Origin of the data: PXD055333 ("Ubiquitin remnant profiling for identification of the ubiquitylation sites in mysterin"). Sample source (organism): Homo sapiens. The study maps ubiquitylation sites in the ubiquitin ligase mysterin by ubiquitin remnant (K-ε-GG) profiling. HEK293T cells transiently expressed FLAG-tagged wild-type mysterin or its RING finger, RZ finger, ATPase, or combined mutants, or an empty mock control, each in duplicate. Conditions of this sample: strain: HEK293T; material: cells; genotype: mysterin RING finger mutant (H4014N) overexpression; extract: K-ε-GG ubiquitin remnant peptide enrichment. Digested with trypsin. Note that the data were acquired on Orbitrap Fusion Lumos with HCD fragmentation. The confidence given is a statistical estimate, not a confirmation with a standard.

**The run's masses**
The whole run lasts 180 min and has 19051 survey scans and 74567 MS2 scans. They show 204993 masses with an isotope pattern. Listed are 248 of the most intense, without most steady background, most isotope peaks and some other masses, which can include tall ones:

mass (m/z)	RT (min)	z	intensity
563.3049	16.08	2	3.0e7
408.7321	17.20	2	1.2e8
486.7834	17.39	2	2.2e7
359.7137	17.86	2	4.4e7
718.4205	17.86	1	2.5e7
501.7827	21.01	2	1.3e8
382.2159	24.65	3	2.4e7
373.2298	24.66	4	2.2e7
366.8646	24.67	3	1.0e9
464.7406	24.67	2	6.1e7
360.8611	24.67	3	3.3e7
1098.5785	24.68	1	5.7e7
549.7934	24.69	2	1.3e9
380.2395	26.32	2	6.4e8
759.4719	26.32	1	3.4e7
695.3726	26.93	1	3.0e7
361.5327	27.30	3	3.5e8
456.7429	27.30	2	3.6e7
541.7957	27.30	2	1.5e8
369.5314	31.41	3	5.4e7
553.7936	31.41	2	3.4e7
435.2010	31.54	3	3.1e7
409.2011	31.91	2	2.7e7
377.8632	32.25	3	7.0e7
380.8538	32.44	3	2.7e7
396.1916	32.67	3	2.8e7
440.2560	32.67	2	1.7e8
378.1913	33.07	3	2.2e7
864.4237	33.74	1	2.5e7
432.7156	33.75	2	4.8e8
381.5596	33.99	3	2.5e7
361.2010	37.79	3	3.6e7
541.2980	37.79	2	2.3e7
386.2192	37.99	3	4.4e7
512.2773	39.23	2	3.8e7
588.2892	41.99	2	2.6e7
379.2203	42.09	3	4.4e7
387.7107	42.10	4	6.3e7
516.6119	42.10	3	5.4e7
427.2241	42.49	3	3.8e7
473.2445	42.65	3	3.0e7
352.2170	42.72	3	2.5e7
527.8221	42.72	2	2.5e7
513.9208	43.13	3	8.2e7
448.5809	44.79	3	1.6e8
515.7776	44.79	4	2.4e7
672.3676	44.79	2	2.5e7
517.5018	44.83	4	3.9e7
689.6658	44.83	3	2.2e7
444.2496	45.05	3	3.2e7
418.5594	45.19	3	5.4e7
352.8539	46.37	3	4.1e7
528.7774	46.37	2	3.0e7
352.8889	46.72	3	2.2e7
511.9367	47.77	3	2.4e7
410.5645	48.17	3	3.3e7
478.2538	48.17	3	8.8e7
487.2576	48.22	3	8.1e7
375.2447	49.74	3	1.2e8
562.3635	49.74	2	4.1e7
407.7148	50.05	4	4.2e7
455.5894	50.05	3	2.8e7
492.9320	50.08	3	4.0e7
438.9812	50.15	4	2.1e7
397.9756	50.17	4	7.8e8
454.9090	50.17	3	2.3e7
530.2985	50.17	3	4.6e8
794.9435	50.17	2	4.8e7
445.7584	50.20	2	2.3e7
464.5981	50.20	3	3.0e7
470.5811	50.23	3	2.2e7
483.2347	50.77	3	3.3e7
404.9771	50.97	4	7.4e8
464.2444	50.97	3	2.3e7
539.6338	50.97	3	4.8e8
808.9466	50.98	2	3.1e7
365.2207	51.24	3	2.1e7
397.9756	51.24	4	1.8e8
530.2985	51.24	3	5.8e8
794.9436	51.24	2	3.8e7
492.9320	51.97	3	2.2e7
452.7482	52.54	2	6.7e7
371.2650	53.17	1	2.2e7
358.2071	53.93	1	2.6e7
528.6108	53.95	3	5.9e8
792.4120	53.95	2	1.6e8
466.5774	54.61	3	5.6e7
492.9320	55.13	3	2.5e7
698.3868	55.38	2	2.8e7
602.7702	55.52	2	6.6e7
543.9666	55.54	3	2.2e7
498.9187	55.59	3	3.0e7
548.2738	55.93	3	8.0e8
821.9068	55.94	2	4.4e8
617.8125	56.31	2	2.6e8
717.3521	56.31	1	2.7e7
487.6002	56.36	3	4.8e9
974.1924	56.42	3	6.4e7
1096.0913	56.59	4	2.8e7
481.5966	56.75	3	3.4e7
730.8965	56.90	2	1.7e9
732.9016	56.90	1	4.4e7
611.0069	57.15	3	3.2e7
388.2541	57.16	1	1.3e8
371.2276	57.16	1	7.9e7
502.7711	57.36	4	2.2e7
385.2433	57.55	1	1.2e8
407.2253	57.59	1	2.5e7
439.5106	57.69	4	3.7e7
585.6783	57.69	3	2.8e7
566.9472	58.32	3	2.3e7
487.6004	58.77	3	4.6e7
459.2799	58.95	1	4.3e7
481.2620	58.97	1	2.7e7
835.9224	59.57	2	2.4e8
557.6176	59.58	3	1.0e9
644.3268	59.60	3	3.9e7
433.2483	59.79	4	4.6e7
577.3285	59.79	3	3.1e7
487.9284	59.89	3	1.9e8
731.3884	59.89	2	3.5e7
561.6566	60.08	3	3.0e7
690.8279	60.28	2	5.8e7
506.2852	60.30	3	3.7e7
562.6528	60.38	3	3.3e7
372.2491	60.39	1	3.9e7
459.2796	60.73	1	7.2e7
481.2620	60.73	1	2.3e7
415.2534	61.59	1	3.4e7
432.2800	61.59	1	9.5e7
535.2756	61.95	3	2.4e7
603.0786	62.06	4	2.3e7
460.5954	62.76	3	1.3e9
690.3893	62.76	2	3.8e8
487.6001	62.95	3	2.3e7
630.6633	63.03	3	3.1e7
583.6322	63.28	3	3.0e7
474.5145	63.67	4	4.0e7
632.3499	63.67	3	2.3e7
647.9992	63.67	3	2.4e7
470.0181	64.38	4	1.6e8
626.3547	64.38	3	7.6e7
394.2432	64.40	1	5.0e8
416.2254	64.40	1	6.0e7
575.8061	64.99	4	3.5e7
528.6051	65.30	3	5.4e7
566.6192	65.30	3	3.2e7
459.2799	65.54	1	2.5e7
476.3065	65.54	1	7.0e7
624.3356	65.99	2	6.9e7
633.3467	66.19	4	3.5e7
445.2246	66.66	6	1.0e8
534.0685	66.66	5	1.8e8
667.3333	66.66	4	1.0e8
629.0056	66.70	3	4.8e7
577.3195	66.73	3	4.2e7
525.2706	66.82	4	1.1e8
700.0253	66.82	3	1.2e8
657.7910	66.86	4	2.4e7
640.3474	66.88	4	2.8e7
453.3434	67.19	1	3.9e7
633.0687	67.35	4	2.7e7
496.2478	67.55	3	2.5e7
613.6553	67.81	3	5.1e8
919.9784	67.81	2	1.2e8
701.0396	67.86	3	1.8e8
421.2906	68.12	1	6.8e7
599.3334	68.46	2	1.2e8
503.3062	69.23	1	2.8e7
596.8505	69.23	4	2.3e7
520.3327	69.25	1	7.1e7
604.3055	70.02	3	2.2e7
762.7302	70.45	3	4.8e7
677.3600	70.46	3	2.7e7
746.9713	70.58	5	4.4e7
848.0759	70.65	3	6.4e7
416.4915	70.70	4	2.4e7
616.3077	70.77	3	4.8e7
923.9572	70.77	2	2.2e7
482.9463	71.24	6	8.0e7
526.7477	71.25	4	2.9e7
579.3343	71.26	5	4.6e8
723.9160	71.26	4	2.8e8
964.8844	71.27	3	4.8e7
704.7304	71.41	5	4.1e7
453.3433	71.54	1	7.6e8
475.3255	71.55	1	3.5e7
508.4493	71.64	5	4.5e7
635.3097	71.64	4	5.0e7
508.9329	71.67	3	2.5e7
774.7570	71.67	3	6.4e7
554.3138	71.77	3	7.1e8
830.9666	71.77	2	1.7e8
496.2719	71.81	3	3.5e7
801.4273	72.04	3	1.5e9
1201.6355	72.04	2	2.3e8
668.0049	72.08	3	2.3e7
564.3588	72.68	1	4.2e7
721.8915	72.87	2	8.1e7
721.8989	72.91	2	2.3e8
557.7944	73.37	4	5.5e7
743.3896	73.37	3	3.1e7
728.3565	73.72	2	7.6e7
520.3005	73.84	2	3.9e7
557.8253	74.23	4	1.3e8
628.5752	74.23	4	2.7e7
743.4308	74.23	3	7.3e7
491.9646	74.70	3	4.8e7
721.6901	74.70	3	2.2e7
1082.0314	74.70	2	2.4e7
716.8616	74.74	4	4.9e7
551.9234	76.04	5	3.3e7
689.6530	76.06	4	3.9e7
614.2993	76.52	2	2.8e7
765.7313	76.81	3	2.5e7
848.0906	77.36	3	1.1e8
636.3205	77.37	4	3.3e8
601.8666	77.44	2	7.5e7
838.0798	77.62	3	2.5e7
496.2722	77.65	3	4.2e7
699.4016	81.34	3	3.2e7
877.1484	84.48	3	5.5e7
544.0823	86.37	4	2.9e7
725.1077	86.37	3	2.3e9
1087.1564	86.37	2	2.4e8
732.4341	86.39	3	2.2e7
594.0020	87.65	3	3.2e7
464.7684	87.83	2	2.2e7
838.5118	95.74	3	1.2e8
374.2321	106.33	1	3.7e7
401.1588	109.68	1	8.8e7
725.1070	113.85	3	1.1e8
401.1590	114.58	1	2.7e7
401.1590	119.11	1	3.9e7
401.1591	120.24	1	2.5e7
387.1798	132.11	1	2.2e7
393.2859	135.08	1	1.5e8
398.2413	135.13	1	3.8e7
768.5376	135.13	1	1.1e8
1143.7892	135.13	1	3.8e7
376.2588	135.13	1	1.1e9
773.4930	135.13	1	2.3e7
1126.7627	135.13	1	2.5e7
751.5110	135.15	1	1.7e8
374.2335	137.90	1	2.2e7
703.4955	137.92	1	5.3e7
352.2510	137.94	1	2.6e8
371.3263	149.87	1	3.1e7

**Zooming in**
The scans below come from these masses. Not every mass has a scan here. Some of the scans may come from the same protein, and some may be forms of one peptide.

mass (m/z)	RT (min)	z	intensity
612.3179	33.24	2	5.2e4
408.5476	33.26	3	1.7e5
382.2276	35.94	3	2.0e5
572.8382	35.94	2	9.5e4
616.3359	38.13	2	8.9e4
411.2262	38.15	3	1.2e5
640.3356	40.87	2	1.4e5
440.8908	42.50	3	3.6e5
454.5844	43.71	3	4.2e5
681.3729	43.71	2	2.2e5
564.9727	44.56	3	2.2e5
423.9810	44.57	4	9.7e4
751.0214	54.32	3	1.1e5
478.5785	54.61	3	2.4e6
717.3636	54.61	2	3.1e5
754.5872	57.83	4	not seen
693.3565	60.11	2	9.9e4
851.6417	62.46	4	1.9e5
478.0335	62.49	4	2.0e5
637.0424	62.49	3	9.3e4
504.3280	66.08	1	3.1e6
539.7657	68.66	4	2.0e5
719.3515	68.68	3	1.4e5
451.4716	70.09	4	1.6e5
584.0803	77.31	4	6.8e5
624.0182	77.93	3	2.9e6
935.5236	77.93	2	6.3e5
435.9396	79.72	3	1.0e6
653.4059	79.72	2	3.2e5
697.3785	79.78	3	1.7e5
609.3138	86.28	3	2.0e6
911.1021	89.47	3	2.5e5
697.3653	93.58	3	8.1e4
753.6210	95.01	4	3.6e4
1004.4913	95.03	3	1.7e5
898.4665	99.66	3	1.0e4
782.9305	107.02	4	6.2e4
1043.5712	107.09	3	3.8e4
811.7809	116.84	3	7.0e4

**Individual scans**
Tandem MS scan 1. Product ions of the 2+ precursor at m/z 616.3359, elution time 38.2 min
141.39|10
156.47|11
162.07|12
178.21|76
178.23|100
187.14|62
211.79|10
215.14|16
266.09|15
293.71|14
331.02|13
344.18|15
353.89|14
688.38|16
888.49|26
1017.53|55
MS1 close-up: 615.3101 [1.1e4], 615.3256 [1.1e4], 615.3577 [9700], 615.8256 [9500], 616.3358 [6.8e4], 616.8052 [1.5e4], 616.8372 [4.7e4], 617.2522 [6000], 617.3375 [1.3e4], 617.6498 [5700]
Peak identities:
mz,ion
187.14,a(2)+
215.14,b(2)+
344.18,b(3)+
688.38,y(5)+
888.49,y(7)+
1017.53,y(8)+
Peptide: TIETVK[+114.0429]AAER
Assignment confidence: fairly high, 90%
Runners-up: none
From: WD repeat-containing protein 3 (WDR3, Q9UNX4)

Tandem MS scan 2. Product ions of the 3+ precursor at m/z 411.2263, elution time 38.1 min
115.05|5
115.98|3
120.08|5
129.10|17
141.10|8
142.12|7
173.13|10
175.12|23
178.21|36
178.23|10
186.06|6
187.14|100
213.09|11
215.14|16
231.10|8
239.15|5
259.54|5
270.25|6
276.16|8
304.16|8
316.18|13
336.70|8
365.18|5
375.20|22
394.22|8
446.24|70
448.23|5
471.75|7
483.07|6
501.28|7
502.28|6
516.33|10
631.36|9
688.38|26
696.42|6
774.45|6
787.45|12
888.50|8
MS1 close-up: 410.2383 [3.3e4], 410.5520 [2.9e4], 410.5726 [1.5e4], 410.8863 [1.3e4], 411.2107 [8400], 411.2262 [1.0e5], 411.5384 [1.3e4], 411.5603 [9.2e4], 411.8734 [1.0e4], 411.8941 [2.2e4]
Same neutral mass as scan 1, in a different charge state and at about the same time. Recurring here: that scan's b(2)+, y(5)+ and y(7)+.
Peak identities:
mz,ion
175.12,y(1)+
187.14,a(2)+
213.09,internal ET-H2O
215.14,b(2)+
231.10,internal ET
304.16,y(2)+
316.18,a(3)+
375.20,y(3)+
394.22,y(6)++
446.24,y(4)+
688.38,y(5)+
787.45,y(6)+
888.50,y(7)+
Peptide: TIETVK[+114.0429]AAER
Assignment confidence: high, 99%
Runners-up: none
From: WD repeat-containing protein 3 (WDR3, Q9UNX4)

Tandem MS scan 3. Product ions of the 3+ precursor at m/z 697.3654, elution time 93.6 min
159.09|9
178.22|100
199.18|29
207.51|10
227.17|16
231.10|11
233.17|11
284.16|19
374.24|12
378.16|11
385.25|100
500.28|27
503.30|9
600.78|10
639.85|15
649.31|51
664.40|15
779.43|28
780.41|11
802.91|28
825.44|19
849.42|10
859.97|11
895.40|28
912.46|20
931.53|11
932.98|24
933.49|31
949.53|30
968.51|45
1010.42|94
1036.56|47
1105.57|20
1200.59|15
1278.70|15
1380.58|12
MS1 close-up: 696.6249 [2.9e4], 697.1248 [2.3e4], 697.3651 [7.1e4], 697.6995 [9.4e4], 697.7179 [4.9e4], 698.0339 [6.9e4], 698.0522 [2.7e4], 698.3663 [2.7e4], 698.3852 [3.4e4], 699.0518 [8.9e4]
Peak identities:
mz,ion
639.85,y(11)++
664.40,y(6)+
779.43,y(7)+
825.44,y(14)-H2O++
931.53,y(9)-H2O+
949.53,y(9)+
1036.56,y(10)+
1278.70,y(11)+
Peptide: GTYTEFLK[+114.0429]SGIDFGSLLK
Assignment confidence: fairly high, 90%
Runners-up: none
From: ATP-binding cassette sub-family C member 4 (ABCC4, O15439)

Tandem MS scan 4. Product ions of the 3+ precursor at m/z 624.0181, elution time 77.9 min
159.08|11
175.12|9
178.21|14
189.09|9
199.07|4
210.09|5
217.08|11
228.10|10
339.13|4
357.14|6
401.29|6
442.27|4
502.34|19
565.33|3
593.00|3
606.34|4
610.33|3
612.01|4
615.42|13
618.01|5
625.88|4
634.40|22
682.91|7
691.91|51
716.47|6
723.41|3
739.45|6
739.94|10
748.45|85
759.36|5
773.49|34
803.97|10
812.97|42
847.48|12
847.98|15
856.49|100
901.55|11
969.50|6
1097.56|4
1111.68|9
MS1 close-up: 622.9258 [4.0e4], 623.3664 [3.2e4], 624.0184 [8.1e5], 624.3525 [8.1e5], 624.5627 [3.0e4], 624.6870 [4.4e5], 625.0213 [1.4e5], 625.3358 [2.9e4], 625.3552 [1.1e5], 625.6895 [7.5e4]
Peak identities:
mz,ion
159.08,b(2)+
175.12,y(1)+
189.09,internal TS
199.07,internal SE-H2O
217.08,internal SE
228.10,b(3)-H2O+
357.14,b(4)-H2O+
401.29,y(3)+
442.27,y(8)-H2O++
502.34,y(4)+
615.42,y(5)+
618.01,precursor-H2O+++
625.88,y(11)-NH3++
634.40,y(11)++
682.91,y(12)-H2O++
691.91,y(12)++
716.47,y(6)+
739.45,y(13)-H2O++
739.94,y(13)-NH3++
748.45,y(13)++
759.36,b(7)+
773.49,y(7)+
803.97,y(14)-H2O++
812.97,y(14)++
847.48,y(15)-H2O++
847.98,y(15)-NH3++
856.49,y(15)++
901.55,y(8)+
969.50,b(9)+
1097.56,b(10)+
1111.68,y(10)+
Peptide: GTSELDRPLQGTLTLLR
Assignment confidence: high, 99%
Runners-up: none
From: Ubiquitin carboxyl-terminal hydrolase 43 (USP43, Q70EL4)

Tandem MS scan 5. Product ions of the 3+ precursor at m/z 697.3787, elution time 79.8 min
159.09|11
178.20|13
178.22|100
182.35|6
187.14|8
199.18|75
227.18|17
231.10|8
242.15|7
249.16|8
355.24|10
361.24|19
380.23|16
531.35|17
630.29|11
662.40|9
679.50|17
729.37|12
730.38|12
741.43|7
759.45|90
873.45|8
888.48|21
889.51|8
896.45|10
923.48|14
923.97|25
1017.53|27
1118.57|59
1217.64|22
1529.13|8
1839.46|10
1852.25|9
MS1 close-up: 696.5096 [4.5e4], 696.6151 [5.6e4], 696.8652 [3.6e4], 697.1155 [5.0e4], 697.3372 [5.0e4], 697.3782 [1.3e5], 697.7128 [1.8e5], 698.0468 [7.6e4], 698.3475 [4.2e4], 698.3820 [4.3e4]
Peak identities:
mz,ion
199.18,a(2)+
227.18,b(2)+
231.10,internal TE
242.15,internal IQ
355.24,b(3)+
361.24,y(3)+
380.23,y(7)++
531.35,y(5)+
662.40,y(6)+
730.38,y(12)++
741.43,y(7)-H2O+
759.45,y(7)+
888.48,y(8)+
923.48,y(15)-H2O++
923.97,y(15)-NH3++
1017.53,y(9)+
1118.57,y(10)+
1217.64,y(11)+
Peptide: LIQFEK[+114.0429]VTEEPMGITLK
Assignment confidence: high, 99%
Runners-up: none
From: 55 kDa erythrocyte membrane protein (MPP1, Q00013)

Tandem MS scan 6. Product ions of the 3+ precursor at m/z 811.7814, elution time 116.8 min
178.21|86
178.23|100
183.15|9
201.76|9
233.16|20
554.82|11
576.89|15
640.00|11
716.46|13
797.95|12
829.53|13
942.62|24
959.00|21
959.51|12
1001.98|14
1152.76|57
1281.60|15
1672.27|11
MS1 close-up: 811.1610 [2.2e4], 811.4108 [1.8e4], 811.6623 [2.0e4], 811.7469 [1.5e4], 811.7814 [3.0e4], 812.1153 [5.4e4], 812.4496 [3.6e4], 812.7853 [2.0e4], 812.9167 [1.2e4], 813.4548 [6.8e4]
Peak identities:
mz,ion
233.16,a(2)+
576.89,y(10)++
716.46,y(6)+
829.53,y(7)+
942.62,y(8)+
1152.76,y(10)+
1281.60,b(11)+
Peptide: FLESVEGNQNYPLLLLTLLEK
Assignment confidence: low, 60%
Runners-up: none
From: Exportin-2 (CSE1L, P55060), if the peptide is right

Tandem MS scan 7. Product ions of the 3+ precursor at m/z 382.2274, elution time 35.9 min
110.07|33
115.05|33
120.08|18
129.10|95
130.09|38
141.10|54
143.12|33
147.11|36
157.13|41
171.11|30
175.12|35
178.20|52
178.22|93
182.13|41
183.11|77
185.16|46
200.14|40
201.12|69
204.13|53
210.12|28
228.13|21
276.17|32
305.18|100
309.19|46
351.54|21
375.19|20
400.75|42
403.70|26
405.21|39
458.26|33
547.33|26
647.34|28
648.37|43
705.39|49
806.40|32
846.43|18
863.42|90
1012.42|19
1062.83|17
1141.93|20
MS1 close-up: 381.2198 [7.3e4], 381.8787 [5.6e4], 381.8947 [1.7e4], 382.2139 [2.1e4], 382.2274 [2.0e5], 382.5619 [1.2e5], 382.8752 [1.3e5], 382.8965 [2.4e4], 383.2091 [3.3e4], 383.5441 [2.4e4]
Peak identities:
mz,ion
129.10,y(1)-H2O+
130.09,y(1)-NH3+
147.11,y(1)+
200.14,a(2)+
204.13,y(2)+
210.12,b(2)-H2O+
228.13,b(2)+
305.18,y(3)+
309.19,b(3)-H2O+
547.33,y(4)+
648.37,y(5)+
705.39,y(6)+
Peptide: QVVIGTK[+114.0429]TGK
Assignment confidence: high, 99%
Runners-up: none
From: WD repeat-containing protein 3 (WDR3, Q9UNX4)

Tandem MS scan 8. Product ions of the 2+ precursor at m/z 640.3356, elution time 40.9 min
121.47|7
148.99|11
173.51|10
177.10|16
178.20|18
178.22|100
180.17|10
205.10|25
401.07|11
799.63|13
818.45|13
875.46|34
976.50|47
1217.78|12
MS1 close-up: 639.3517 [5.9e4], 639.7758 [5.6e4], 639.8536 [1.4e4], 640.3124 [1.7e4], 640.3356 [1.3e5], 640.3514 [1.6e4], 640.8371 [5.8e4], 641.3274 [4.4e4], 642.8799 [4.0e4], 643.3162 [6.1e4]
Peak identities:
mz,ion
177.10,a(2)+
205.10,b(2)+
818.45,y(7)+
875.46,y(8)+
976.50,y(9)+
Peptide: GFVTGGADK[+114.0429]SVK
Assignment confidence: medium, 80%
Runners-up: GFVTGGADKSVK[+114.0429], very low, 10%
From: WD repeat-containing protein 3 (WDR3, Q9UNX4)

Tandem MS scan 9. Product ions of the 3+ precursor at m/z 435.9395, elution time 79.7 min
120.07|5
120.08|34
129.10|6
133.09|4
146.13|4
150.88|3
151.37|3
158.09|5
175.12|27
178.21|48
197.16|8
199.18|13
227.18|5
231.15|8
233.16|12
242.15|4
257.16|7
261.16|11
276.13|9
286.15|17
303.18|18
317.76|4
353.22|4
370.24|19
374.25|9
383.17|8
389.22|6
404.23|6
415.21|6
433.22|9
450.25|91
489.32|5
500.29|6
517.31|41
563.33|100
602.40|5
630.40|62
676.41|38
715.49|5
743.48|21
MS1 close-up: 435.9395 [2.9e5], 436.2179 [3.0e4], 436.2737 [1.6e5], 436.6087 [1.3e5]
Peak identities:
mz,ion
120.08,b(2)-H2O++
158.09,y(1)-NH3+
175.12,y(1)+
199.18,internal IL-CO
227.18,internal IL
233.16,internal IF-CO
242.15,internal QI
257.16,b(2)+
261.16,internal IF
276.13,internal FQ
286.15,y(2)-NH3+
303.18,y(2)+
353.22,b(3)-NH3+
370.24,b(3)+
374.25,internal IFI
389.22,internal QIF
433.22,y(3)-NH3+
450.25,y(3)+
500.29,b(4)-NH3+
517.31,b(4)+
563.33,y(4)+
602.40,a(5)+
630.40,b(5)+
676.41,y(5)+
715.49,a(6)+
743.48,b(6)+
Peptide: KQIFILLFQR
Assignment confidence: high, 99%
Runners-up: none
From: Exportin-2 (CSE1L, P55060)

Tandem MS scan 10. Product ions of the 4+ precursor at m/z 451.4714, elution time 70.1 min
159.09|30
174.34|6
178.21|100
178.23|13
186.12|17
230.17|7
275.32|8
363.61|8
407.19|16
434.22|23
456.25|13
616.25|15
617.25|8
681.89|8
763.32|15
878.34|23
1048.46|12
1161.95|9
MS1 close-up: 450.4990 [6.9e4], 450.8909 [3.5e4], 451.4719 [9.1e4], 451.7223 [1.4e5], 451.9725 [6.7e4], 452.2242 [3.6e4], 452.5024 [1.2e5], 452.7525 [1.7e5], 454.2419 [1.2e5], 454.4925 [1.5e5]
Peak identities:
mz,ion
159.09,W immonium
186.12,a(2)+
456.25,b(3)+
616.25,y(5)+
763.32,y(6)+
878.34,y(7)+
1048.46,y(9)+
Peptide: NVK[+114.0429]IWGLDFGDC[+57.0215]HK
Assignment confidence: fairly high, 90%
Runners-up: none
From: WD repeat-containing protein 3 (WDR3, Q9UNX4)

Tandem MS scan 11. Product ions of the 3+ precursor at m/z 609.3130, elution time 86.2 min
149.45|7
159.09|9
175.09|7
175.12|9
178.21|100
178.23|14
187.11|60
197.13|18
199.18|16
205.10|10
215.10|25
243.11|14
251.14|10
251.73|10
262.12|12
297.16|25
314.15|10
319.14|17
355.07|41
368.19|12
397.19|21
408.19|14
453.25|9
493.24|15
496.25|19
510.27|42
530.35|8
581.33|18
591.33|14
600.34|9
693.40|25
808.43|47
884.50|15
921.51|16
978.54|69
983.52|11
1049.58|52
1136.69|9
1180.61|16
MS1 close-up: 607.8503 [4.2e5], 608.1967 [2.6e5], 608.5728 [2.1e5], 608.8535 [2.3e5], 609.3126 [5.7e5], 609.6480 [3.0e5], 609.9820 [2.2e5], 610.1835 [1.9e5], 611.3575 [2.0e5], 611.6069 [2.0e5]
Peak identities:
mz,ion
175.12,y(1)+
187.11,a(2)+
215.10,b(2)+
319.14,internal GFN
693.40,y(4)+
808.43,y(5)+
921.51,y(6)+
978.54,y(7)+
1049.58,y(8)+
1180.61,y(9)+
Peptide: DVIGFNMAGLDYLK[+114.0429]R
Assignment confidence: high, 99%
Runners-up: none
From: WD repeat-containing protein 3 (WDR3, Q9UNX4)

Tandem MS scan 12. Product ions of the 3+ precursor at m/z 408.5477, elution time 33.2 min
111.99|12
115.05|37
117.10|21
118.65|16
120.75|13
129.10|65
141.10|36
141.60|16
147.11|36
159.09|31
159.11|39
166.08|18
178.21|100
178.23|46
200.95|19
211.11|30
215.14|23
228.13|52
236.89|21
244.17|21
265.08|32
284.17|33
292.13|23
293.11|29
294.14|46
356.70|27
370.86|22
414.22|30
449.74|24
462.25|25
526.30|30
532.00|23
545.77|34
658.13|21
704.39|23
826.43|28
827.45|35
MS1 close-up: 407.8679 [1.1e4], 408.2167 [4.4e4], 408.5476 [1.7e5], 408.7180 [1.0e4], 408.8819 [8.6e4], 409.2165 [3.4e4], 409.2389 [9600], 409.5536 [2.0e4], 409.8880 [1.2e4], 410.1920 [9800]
Peak identities:
mz,ion
129.10,y(1)-H2O+
147.11,y(1)+
159.09,W immonium
284.17,y(2)+
356.70,y(4)++
526.30,y(3)+
826.43,y(5)+
Peptide: NPSVNWK[+114.0429]HK
Assignment confidence: high, 99%
Runners-up: none
From: Exportin-2 (CSE1L, P55060)

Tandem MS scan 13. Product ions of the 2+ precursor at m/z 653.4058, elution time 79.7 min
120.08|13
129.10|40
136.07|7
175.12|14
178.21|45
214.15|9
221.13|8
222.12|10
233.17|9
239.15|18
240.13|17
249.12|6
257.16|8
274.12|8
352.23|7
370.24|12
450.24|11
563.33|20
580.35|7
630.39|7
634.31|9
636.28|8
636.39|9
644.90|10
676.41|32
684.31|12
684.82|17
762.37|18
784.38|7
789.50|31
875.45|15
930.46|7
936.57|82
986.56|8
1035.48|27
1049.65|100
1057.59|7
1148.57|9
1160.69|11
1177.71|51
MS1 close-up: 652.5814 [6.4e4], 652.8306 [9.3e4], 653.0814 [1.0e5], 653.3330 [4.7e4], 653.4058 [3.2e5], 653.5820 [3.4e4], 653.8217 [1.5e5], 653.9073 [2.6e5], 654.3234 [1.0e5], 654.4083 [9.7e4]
Same neutral mass as scan 9, at another charge and at about the same time. The peaks in common include that scan's b(2)+, b(3)+, b(5)+, y(1)+, y(3)+, y(4)+ and y(5)+.
Peak identities:
mz,ion
120.08,F immonium
175.12,y(1)+
239.15,b(2)-H2O+
240.13,b(2)-NH3+
257.16,b(2)+
352.23,b(3)-H2O+
370.24,b(3)+
450.24,y(3)+
563.33,y(4)+
630.39,b(5)+
644.90,precursor-NH3++
676.41,y(5)+
789.50,y(6)+
936.57,y(7)+
1049.65,y(8)+
1160.69,y(9)-NH3+
1177.71,y(9)+
Peptide: KQIFILLFQR
Assignment confidence: high, 99%
Runners-up: none
From: Exportin-2 (CSE1L, P55060)

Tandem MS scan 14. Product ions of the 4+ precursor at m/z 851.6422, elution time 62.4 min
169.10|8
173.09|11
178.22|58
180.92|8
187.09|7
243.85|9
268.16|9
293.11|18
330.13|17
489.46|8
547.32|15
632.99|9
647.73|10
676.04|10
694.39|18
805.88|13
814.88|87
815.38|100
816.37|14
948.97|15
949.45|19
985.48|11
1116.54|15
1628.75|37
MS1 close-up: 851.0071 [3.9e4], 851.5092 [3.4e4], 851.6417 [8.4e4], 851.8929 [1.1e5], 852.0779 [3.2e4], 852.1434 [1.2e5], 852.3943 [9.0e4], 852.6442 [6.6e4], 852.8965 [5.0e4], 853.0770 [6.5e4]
Peak identities:
mz,ion
173.09,a(2)+
268.16,internal PAV
293.11,internal EY
330.13,b(3)+
547.32,y(4)+
694.39,y(5)+
805.88,y(14)-H2O++
814.88,y(14)++
815.38,y(14)++ isotope
1116.54,y(9)+
1628.75,y(14)+
Peptide: EAEYEESVAKEDQPAVPGETQGDSYFTGK[+114.0429]K
Assignment confidence: low, 55%
Runners-up: none
From: WD repeat-containing protein 3 (WDR3, Q9UNX4), if the peptide is right

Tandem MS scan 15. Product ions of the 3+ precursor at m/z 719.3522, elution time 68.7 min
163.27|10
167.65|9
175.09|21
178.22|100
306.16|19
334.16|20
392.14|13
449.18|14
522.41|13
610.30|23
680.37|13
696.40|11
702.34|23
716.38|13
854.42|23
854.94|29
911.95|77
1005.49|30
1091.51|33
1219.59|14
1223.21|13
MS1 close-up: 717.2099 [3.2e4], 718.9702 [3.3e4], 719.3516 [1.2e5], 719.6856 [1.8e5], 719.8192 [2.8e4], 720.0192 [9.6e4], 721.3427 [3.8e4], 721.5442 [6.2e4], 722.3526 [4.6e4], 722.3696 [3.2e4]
Peak identities:
mz,ion
306.16,a(2)+
334.16,b(2)+
392.14,internal DFE
449.18,b(3)+
610.30,y(9)++
716.38,y(11)++
854.42,y(13)++
911.95,y(14)++
1091.51,y(8)+
1219.59,y(9)+
Peptide: FWDFELVKDENSTQK[+114.0429]R
Assignment confidence: fairly high, 85%
Runners-up: none
From: WD repeat-containing protein 3 (WDR3, Q9UNX4)

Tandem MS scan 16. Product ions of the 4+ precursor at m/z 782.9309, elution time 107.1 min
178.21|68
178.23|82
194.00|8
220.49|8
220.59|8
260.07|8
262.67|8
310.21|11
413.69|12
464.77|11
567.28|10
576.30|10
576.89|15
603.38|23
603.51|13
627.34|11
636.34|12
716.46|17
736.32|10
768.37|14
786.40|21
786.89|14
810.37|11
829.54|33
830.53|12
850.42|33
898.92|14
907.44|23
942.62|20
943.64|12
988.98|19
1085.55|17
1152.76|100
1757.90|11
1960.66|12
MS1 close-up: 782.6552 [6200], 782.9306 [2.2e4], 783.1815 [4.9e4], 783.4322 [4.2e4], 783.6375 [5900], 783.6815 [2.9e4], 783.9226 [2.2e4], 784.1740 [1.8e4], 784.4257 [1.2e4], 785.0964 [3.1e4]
Peak identities:
mz,ion
567.28,b(14)+++
576.89,y(10)++
603.38,y(5)+
627.34,b(10)-H2O++
636.34,b(10)++
716.46,y(6)+
786.40,b(13)++
829.54,y(7)+
850.42,b(14)++
898.92,b(15)-NH3++
907.44,b(15)++
942.62,y(8)+
988.98,b(16)++
1085.55,b(18)-NH3++
1152.76,y(10)+
Peptide: RPAEK[+114.0429]FLESVEGNQNYPLLLLTLLEK
Assignment confidence: fairly high, 90%
Runners-up: none
From: Exportin-2 (CSE1L, P55060)

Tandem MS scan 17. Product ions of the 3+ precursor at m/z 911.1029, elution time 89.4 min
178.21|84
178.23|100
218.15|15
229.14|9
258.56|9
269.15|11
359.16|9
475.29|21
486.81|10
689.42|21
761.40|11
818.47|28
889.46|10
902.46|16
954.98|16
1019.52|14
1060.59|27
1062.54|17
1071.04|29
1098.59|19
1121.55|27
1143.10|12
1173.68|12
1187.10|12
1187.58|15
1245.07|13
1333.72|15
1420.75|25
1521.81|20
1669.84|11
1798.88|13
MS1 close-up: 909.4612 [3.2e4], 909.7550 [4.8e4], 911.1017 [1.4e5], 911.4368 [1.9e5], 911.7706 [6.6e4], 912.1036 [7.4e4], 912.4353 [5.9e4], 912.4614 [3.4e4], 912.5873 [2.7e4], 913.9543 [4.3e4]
Peak identities:
mz,ion
218.15,y(2)+
359.16,b(4)+
475.29,y(5)+
689.42,y(7)+
761.40,y(13)++
818.47,y(8)+
954.98,y(16)-NH3++
1060.59,y(9)+
1071.04,y(18)++
1121.55,y(19)++
1173.68,y(10)+
1333.72,y(11)+
1420.75,y(12)+
1521.81,y(13)+
Peptide: VGSDMTSQQEFTSC[+57.0215]LK[+114.0429]ETLSGLAK
Assignment confidence: high, 99%
Runners-up: none
From: Peroxisomal biogenesis factor 19 (PEX19, P40855)

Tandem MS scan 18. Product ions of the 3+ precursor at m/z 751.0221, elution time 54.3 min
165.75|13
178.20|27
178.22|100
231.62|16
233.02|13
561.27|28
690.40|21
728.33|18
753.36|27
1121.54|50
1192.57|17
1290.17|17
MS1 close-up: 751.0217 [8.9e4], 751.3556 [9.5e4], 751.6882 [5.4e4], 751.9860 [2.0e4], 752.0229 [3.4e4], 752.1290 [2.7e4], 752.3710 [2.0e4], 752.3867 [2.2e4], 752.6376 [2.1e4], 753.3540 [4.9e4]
Peak identities:
mz,ion
561.27,y(9)++
690.40,y(5)+
728.33,b(8)-H2O+
753.36,y(13)++
1121.54,y(9)+
1192.57,y(10)+
Peptide: VASMAQSAPSEAPSC[+57.0215]SPFGK[+114.0429]K
Assignment confidence: low, 55%
Runners-up: none
From: 55 kDa erythrocyte membrane protein (MPP1, Q00013), if the peptide is right

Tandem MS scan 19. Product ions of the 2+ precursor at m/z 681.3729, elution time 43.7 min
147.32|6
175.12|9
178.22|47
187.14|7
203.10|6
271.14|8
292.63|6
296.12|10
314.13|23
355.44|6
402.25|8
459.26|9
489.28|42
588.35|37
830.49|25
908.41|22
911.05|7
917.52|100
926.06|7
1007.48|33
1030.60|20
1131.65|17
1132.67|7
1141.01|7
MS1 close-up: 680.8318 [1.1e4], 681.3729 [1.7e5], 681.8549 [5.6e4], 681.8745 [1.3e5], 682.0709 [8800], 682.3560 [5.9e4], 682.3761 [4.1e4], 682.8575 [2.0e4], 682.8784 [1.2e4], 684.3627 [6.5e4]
Peak identities:
mz,ion
175.12,y(1)+
203.10,a(2)+
314.13,b(3)-H2O+
402.25,y(3)+
459.26,y(7)++
489.28,y(4)+
588.35,y(5)+
830.49,y(6)+
917.52,y(7)+
1030.60,y(8)+
1131.65,y(9)+
Peptide: ETTISK[+114.0429]VSQVR
Assignment confidence: high, 99%
Runners-up: none
From: WD repeat-containing protein 3 (WDR3, Q9UNX4)

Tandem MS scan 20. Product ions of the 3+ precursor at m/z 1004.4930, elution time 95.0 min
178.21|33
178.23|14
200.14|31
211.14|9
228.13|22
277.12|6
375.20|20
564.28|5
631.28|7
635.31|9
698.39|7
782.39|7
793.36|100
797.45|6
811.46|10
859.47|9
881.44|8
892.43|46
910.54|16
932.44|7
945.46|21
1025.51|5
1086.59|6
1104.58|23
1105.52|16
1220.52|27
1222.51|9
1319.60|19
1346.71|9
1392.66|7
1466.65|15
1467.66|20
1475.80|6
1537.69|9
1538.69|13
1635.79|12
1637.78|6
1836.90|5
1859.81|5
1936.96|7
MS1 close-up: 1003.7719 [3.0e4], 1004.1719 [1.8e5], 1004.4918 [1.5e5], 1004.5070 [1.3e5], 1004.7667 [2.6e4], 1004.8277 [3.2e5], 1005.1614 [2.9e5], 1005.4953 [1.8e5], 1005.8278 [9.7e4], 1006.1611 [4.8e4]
Peak identities:
mz,ion
200.14,a(2)+
228.13,b(2)+
277.12,internal FE
375.20,b(3)+
631.28,internal C[+57.0215]EK[+114.0429]V
793.36,y(6)+
892.43,y(7)+
1025.51,y(16)++
1086.59,y(9)-H2O+
1104.58,y(9)+
1346.71,y(10)+
1392.66,y(22)++
1635.79,y(12)+
1936.96,y(15)+
Peptide: NLFEDQNTLTSIC[+57.0215]EK[+114.0429]VIVPNMEFR
Assignment confidence: fairly high, 90%
Runners-up: none
From: Exportin-2 (CSE1L, P55060)

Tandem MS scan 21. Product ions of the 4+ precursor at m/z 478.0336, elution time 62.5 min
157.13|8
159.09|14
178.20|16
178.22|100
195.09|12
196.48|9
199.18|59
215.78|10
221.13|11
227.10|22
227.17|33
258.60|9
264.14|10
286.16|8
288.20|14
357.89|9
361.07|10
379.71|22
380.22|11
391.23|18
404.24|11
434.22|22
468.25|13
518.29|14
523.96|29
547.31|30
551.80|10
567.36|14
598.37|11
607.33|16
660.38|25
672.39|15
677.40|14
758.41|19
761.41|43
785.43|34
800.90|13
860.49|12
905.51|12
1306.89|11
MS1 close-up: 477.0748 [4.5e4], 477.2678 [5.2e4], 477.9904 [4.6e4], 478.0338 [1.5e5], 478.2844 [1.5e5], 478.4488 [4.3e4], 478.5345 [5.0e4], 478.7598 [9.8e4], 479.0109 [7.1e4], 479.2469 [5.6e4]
Peak identities:
mz,ion
199.18,a(2)+
227.17,b(2)+
404.24,y(3)+
523.96,y(13)+++
607.33,y(10)-NH3++
672.39,y(11)++
761.41,y(7)+
785.43,y(13)++
860.49,y(8)+
Peptide: IIIPEIQK[+114.0429]VSGNVEKK
Assignment confidence: fairly high, 90%
Runners-up: none
From: Exportin-2 (CSE1L, P55060)

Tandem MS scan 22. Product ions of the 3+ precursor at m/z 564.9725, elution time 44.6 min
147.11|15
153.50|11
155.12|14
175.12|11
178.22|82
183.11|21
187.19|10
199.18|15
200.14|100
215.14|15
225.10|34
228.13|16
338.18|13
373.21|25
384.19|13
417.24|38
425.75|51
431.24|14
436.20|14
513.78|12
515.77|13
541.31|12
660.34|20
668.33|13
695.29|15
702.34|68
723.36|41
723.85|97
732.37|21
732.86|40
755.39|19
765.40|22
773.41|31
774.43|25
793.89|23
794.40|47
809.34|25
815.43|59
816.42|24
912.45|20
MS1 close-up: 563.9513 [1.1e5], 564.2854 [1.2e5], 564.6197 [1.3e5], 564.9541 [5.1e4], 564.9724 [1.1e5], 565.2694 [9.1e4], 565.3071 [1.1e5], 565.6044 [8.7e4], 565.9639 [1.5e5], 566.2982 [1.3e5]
Peak identities:
mz,ion
147.11,y(1)+
225.10,b(2)+
338.18,b(3)+
373.21,y(3)+
431.24,b(7)-NH3++
541.31,internal IK[+114.0429]NA
702.34,y(6)+
765.40,b(6)+
815.43,y(7)+
Peptide: SHIK[+114.0429]NALLSQNPEK
Assignment confidence: high, 99%
Runners-up: none
From: 55 kDa erythrocyte membrane protein (MPP1, Q00013)

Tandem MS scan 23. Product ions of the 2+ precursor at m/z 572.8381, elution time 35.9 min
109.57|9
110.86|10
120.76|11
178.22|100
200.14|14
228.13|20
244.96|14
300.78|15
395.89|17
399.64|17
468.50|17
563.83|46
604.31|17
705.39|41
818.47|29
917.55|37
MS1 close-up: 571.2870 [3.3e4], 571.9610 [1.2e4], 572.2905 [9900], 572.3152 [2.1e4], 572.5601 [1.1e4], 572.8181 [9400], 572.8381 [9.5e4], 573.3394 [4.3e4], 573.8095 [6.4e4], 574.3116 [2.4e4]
Peak identities:
mz,ion
200.14,a(2)+
228.13,b(2)+
563.83,precursor-H2O++
705.39,y(6)+
818.47,y(7)+
917.55,y(8)+
Peptide: QVVIGTK[+114.0429]TGK
Assignment confidence: medium, 75%
Runners-up: QVVIGTKTGK[+114.0429], very low, 10%
From: WD repeat-containing protein 3 (WDR3, Q9UNX4)

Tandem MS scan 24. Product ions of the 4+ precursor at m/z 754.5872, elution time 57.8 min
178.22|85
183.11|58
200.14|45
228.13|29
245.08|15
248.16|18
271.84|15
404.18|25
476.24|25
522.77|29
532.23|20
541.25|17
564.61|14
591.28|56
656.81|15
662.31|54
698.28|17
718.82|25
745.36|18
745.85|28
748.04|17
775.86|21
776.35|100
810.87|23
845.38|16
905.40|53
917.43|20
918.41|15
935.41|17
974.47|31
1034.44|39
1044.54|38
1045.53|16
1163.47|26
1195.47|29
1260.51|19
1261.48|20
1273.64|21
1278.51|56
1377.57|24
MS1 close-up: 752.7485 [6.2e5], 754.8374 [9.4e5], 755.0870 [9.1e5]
Peak identities:
mz,ion
200.14,a(2)+
228.13,b(2)+
245.08,internal DE
248.16,y(2)+
476.24,y(4)+
532.23,b(10)-H2O++
591.28,y(5)+
662.31,y(6)+
698.28,b(7)-H2O+
718.82,b(12)-H2O++
775.86,b(13)-NH3++
776.35,y(7)+
810.87,b(14)-H2O++
905.40,y(8)+
918.41,b(16)-NH3++
1034.44,y(9)+
1163.47,y(10)+
1195.47,b(11)-NH3+
1260.51,y(11)-H2O+
1261.48,y(11)-NH3+
1278.51,y(11)+
1377.57,y(12)+
Peptide: QVDGDNSHVEMK[+114.0429]LAVDEEENADNNTK
Assignment confidence: fairly high, 90%
Runners-up: none
From: Transferrin receptor protein 1 (TFRC, P02786)

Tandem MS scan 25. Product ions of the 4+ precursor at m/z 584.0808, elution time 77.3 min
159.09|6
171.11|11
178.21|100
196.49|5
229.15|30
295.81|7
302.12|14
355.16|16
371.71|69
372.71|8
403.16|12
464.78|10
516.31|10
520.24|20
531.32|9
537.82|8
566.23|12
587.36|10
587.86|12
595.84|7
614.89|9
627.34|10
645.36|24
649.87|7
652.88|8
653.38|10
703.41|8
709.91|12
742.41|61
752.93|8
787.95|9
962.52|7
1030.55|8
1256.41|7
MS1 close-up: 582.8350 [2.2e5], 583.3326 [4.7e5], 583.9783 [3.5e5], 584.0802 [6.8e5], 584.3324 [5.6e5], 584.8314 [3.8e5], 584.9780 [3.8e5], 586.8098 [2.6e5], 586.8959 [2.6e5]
Peak identities:
mz,ion
171.11,b(2)+
355.16,internal PEQ
371.71,y(6)++
516.31,y(4)+
587.36,b(10)++
627.34,y(5)-H2O+
645.36,y(5)+
652.88,b(11)++
742.41,y(6)+
752.93,b(13)++
787.95,b(14)-NH3++
Peptide: VAIK[+114.0429]ANIVHLMLSSPEQIQK
Assignment confidence: fairly high, 90%
Runners-up: none
From: Exportin-2 (CSE1L, P55060)

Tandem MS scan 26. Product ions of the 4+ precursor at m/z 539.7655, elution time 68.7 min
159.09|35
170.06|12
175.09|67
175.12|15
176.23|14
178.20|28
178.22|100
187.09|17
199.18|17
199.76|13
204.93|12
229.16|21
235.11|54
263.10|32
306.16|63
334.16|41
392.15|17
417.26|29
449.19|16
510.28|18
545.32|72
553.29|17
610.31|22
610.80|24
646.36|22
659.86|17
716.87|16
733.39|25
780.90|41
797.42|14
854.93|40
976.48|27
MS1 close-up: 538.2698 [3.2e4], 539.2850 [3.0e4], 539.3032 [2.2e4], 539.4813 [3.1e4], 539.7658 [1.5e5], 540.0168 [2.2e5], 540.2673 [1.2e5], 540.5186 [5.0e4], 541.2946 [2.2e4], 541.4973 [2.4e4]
Same neutral mass as scan 15, in a different charge state and at about the same time. The peaks in common include that scan's b(2)+, b(3)+ and y(9)++.
Peak identities:
mz,ion
159.09,W immonium
175.12,y(1)+
235.11,internal DF-CO
263.10,internal DF
306.16,a(2)+
334.16,b(2)+
392.15,internal DFE
417.26,y(2)+
449.19,b(3)+
545.32,y(3)+
610.31,y(9)++
610.80,y(9)++ isotope
646.36,y(4)+
733.39,y(5)+
780.90,y(12)++
976.48,y(7)+
Peptide: FWDFELVKDENSTQK[+114.0429]R
Assignment confidence: high, 99%
Runners-up: none
From: WD repeat-containing protein 3 (WDR3, Q9UNX4)

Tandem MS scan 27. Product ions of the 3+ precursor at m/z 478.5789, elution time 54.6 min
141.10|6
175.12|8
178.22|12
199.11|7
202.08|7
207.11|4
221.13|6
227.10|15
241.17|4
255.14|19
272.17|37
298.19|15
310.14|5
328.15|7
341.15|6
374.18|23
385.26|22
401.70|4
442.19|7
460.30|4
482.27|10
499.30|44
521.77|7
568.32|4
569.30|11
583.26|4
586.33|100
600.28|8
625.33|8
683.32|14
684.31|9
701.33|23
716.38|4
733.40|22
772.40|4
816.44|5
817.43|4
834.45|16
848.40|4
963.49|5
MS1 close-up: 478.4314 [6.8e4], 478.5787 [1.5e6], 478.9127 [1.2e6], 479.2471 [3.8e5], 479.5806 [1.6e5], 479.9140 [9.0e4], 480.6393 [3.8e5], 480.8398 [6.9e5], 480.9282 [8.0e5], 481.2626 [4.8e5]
Peak identities:
mz,ion
175.12,y(1)+
199.11,internal PE-CO
202.08,internal SN
227.10,internal PE
255.14,y(2)-NH3+
272.17,y(2)+
310.14,internal PET-H2O
328.15,internal PET
374.18,b(2)+
385.26,y(3)+
482.27,y(4)-NH3+
499.30,y(4)+
521.77,y(9)-H2O++
568.32,y(5)-H2O+
569.30,y(5)-NH3+
583.26,b(4)-NH3+
586.33,y(5)+
600.28,b(4)+
683.32,b(5)-H2O+
701.33,b(5)+
733.40,y(6)+
816.44,y(7)-H2O+
834.45,y(7)+
848.40,b(6)+
963.49,y(8)+
Peptide: K[+114.0429]MPETFSNLPR
Assignment confidence: high, 99%
Runners-up: none
From: NEDD4 family-interacting protein 1 (NDFIP1, Q9BT67)

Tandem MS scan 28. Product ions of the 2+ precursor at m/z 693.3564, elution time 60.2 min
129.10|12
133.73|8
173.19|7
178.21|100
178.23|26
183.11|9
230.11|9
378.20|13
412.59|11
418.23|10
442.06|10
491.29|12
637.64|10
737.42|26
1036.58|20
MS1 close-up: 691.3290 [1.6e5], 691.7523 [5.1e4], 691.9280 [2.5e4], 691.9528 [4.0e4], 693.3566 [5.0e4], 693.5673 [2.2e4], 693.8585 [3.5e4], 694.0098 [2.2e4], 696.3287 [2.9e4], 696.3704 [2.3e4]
Peak identities:
mz,ion
129.10,y(1)-H2O+
378.20,y(4)+
491.29,y(5)+
737.42,y(7)+
1036.58,y(9)+
Peptide: SDFGK[+114.0429]FVLSSGK
Assignment confidence: fairly high, 90%
Runners-up: none
From: Calreticulin (CALR, P27797)

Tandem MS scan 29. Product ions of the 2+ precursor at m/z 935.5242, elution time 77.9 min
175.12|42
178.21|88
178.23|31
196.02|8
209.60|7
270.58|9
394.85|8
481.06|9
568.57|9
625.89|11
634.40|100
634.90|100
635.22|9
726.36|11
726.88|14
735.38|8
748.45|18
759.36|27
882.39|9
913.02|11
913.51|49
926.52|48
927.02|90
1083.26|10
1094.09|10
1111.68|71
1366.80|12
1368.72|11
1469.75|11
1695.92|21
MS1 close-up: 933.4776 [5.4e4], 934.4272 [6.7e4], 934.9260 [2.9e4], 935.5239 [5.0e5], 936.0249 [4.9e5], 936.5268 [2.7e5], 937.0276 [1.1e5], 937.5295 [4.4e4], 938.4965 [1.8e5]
The same neutral mass as scan 4, at another charge and at about the same time. Recurring here: that scan's b(7)+, y(1)+, y(10)+, y(11)++ and y(13)++.
Peak identities:
mz,ion
175.12,y(1)+
625.89,y(11)-NH3++
634.40,y(11)++
634.90,y(11)++ isotope
726.88,b(14)-NH3++
735.38,b(14)++
748.45,y(13)++
759.36,b(7)+
926.52,precursor-H2O++
927.02,precursor-NH3++
1111.68,y(10)+
1368.72,b(13)+
1469.75,b(14)+
1695.92,b(16)+
Peptide: GTSELDRPLQGTLTLLR
Assignment confidence: fairly high, 90%
Runners-up: none
From: Ubiquitin carboxyl-terminal hydrolase 43 (USP43, Q70EL4)

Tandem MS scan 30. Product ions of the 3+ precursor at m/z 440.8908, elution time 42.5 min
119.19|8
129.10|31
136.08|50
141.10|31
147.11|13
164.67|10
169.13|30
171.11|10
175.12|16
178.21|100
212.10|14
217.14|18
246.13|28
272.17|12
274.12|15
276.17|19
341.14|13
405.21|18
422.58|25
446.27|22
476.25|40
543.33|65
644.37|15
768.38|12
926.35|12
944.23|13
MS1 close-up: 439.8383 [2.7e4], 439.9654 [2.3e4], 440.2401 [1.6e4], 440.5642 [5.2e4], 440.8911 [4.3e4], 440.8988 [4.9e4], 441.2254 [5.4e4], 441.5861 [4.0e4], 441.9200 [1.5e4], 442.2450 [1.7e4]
Peak identities:
mz,ion
175.12,y(1)+
246.13,a(2)+
274.12,b(2)+
276.17,y(2)+
405.21,y(3)+
476.25,y(4)+
Peptide: C[+57.0215]ISELK[+114.0429]AETR
Assignment confidence: fairly high, 95%
Runners-up: none
From: Nuclear mitotic apparatus protein 1 (NUMA1, Q14980)

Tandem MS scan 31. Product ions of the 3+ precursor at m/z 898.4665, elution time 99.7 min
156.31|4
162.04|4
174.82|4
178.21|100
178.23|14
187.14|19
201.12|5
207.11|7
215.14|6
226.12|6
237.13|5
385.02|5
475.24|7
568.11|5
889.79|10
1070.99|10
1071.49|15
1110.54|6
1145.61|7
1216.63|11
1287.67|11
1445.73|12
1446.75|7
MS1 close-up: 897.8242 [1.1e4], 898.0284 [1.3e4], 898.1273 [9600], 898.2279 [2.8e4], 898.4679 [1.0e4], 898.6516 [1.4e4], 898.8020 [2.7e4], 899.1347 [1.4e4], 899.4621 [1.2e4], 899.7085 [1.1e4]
Peak identities:
mz,ion
187.14,a(2)+
215.14,b(2)+
475.24,y(3)+
1145.61,y(8)+
1216.63,y(9)+
1287.67,y(10)+
1445.73,y(12)+
Peptide: TLSFSSDNIAVLSAAADSIK[+114.0429]IWNR
Assignment confidence: fairly high, 90%
Runners-up: none
From: WD repeat-containing protein 3 (WDR3, Q9UNX4)

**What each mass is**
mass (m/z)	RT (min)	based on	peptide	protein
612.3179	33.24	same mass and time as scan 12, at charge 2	NPSVNWK[+114.0429]HK	CSE1L
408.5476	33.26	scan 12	NPSVNWK[+114.0429]HK	CSE1L
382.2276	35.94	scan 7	QVVIGTK[+114.0429]TGK	WDR3
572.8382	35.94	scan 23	QVVIGTK[+114.0429]TGK (site uncertain)	WDR3
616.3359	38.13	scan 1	TIETVK[+114.0429]AAER	WDR3
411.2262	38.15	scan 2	TIETVK[+114.0429]AAER	WDR3
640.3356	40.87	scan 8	GFVTGGADK[+114.0429]SVK (site uncertain)	WDR3
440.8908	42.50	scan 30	C[+57.0215]ISELK[+114.0429]AETR	NUMA1
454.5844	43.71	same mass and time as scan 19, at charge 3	ETTISK[+114.0429]VSQVR	WDR3
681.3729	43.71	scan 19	ETTISK[+114.0429]VSQVR	WDR3
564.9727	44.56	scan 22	SHIK[+114.0429]NALLSQNPEK	MPP1
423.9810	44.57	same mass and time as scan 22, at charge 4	SHIK[+114.0429]NALLSQNPEK	MPP1
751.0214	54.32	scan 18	VASMAQSAPSEAPSC[+57.0215]SPFGK[+114.0429]K (uncertain)	MPP1, if the peptide is right
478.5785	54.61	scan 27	K[+114.0429]MPETFSNLPR	NDFIP1
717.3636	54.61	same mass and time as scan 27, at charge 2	K[+114.0429]MPETFSNLPR	NDFIP1
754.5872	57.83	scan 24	QVDGDNSHVEMK[+114.0429]LAVDEEENADNNTK	TFRC
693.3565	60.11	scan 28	SDFGK[+114.0429]FVLSSGK	CALR
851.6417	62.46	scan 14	EAEYEESVAKEDQPAVPGETQGDSYFTGK[+114.0429]K (uncertain)	WDR3, if the peptide is right
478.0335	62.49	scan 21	IIIPEIQK[+114.0429]VSGNVEKK	CSE1L
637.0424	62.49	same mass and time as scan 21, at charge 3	IIIPEIQK[+114.0429]VSGNVEKK	CSE1L
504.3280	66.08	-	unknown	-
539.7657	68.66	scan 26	FWDFELVKDENSTQK[+114.0429]R	WDR3
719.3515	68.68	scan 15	FWDFELVKDENSTQK[+114.0429]R	WDR3
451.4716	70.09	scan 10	NVK[+114.0429]IWGLDFGDC[+57.0215]HK	WDR3
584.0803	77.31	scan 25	VAIK[+114.0429]ANIVHLMLSSPEQIQK	CSE1L
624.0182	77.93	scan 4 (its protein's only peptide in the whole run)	GTSELDRPLQGTLTLLR	USP43 (rests on one peptide)
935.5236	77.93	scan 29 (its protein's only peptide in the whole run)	GTSELDRPLQGTLTLLR	USP43 (rests on one peptide)
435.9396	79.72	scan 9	KQIFILLFQR	CSE1L
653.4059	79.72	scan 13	KQIFILLFQR	CSE1L
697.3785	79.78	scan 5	LIQFEK[+114.0429]VTEEPMGITLK	MPP1
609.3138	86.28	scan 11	DVIGFNMAGLDYLK[+114.0429]R	WDR3
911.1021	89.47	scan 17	VGSDMTSQQEFTSC[+57.0215]LK[+114.0429]ETLSGLAK	PEX19
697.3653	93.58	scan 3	GTYTEFLK[+114.0429]SGIDFGSLLK	ABCC4
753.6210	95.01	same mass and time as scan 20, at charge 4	NLFEDQNTLTSIC[+57.0215]EK[+114.0429]VIVPNMEFR	CSE1L
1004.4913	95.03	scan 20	NLFEDQNTLTSIC[+57.0215]EK[+114.0429]VIVPNMEFR	CSE1L
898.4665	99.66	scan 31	TLSFSSDNIAVLSAAADSIK[+114.0429]IWNR	WDR3
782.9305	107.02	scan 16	RPAEK[+114.0429]FLESVEGNQNYPLLLLTLLEK	CSE1L
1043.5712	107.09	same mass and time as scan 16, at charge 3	RPAEK[+114.0429]FLESVEGNQNYPLLLLTLLEK	CSE1L
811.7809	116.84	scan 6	FLESVEGNQNYPLLLLTLLEK (uncertain)	CSE1L, if the peptide is right

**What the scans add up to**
- Scans 1, 2, 7, 8, 10, 11, 15, 19, 23, 26 and 31: 8 peptides of WD repeat-containing protein 3 (WDR3, Q9UNX4). These scans cover residues 420-443, 468-477, 510-537, 614-627, 750-759 and 882-907 of its 943 residues. Scan 14 may belong here too.
- Scans 5 and 22: 2 peptides of 55 kDa erythrocyte membrane protein (MPP1, Q00013). These scans cover residues 71-87 and 296-309 of its 466 residues. Scan 18 may belong here too.
- Scans 9, 12, 13, 16, 20, 21 and 25: 6 peptides of Exportin-2 (CSE1L, P55060). These scans cover residues 27-52, 90-109, 332-355, 419-427, 768-777 and 825-840 of its 971 residues. Scan 6 may belong here too.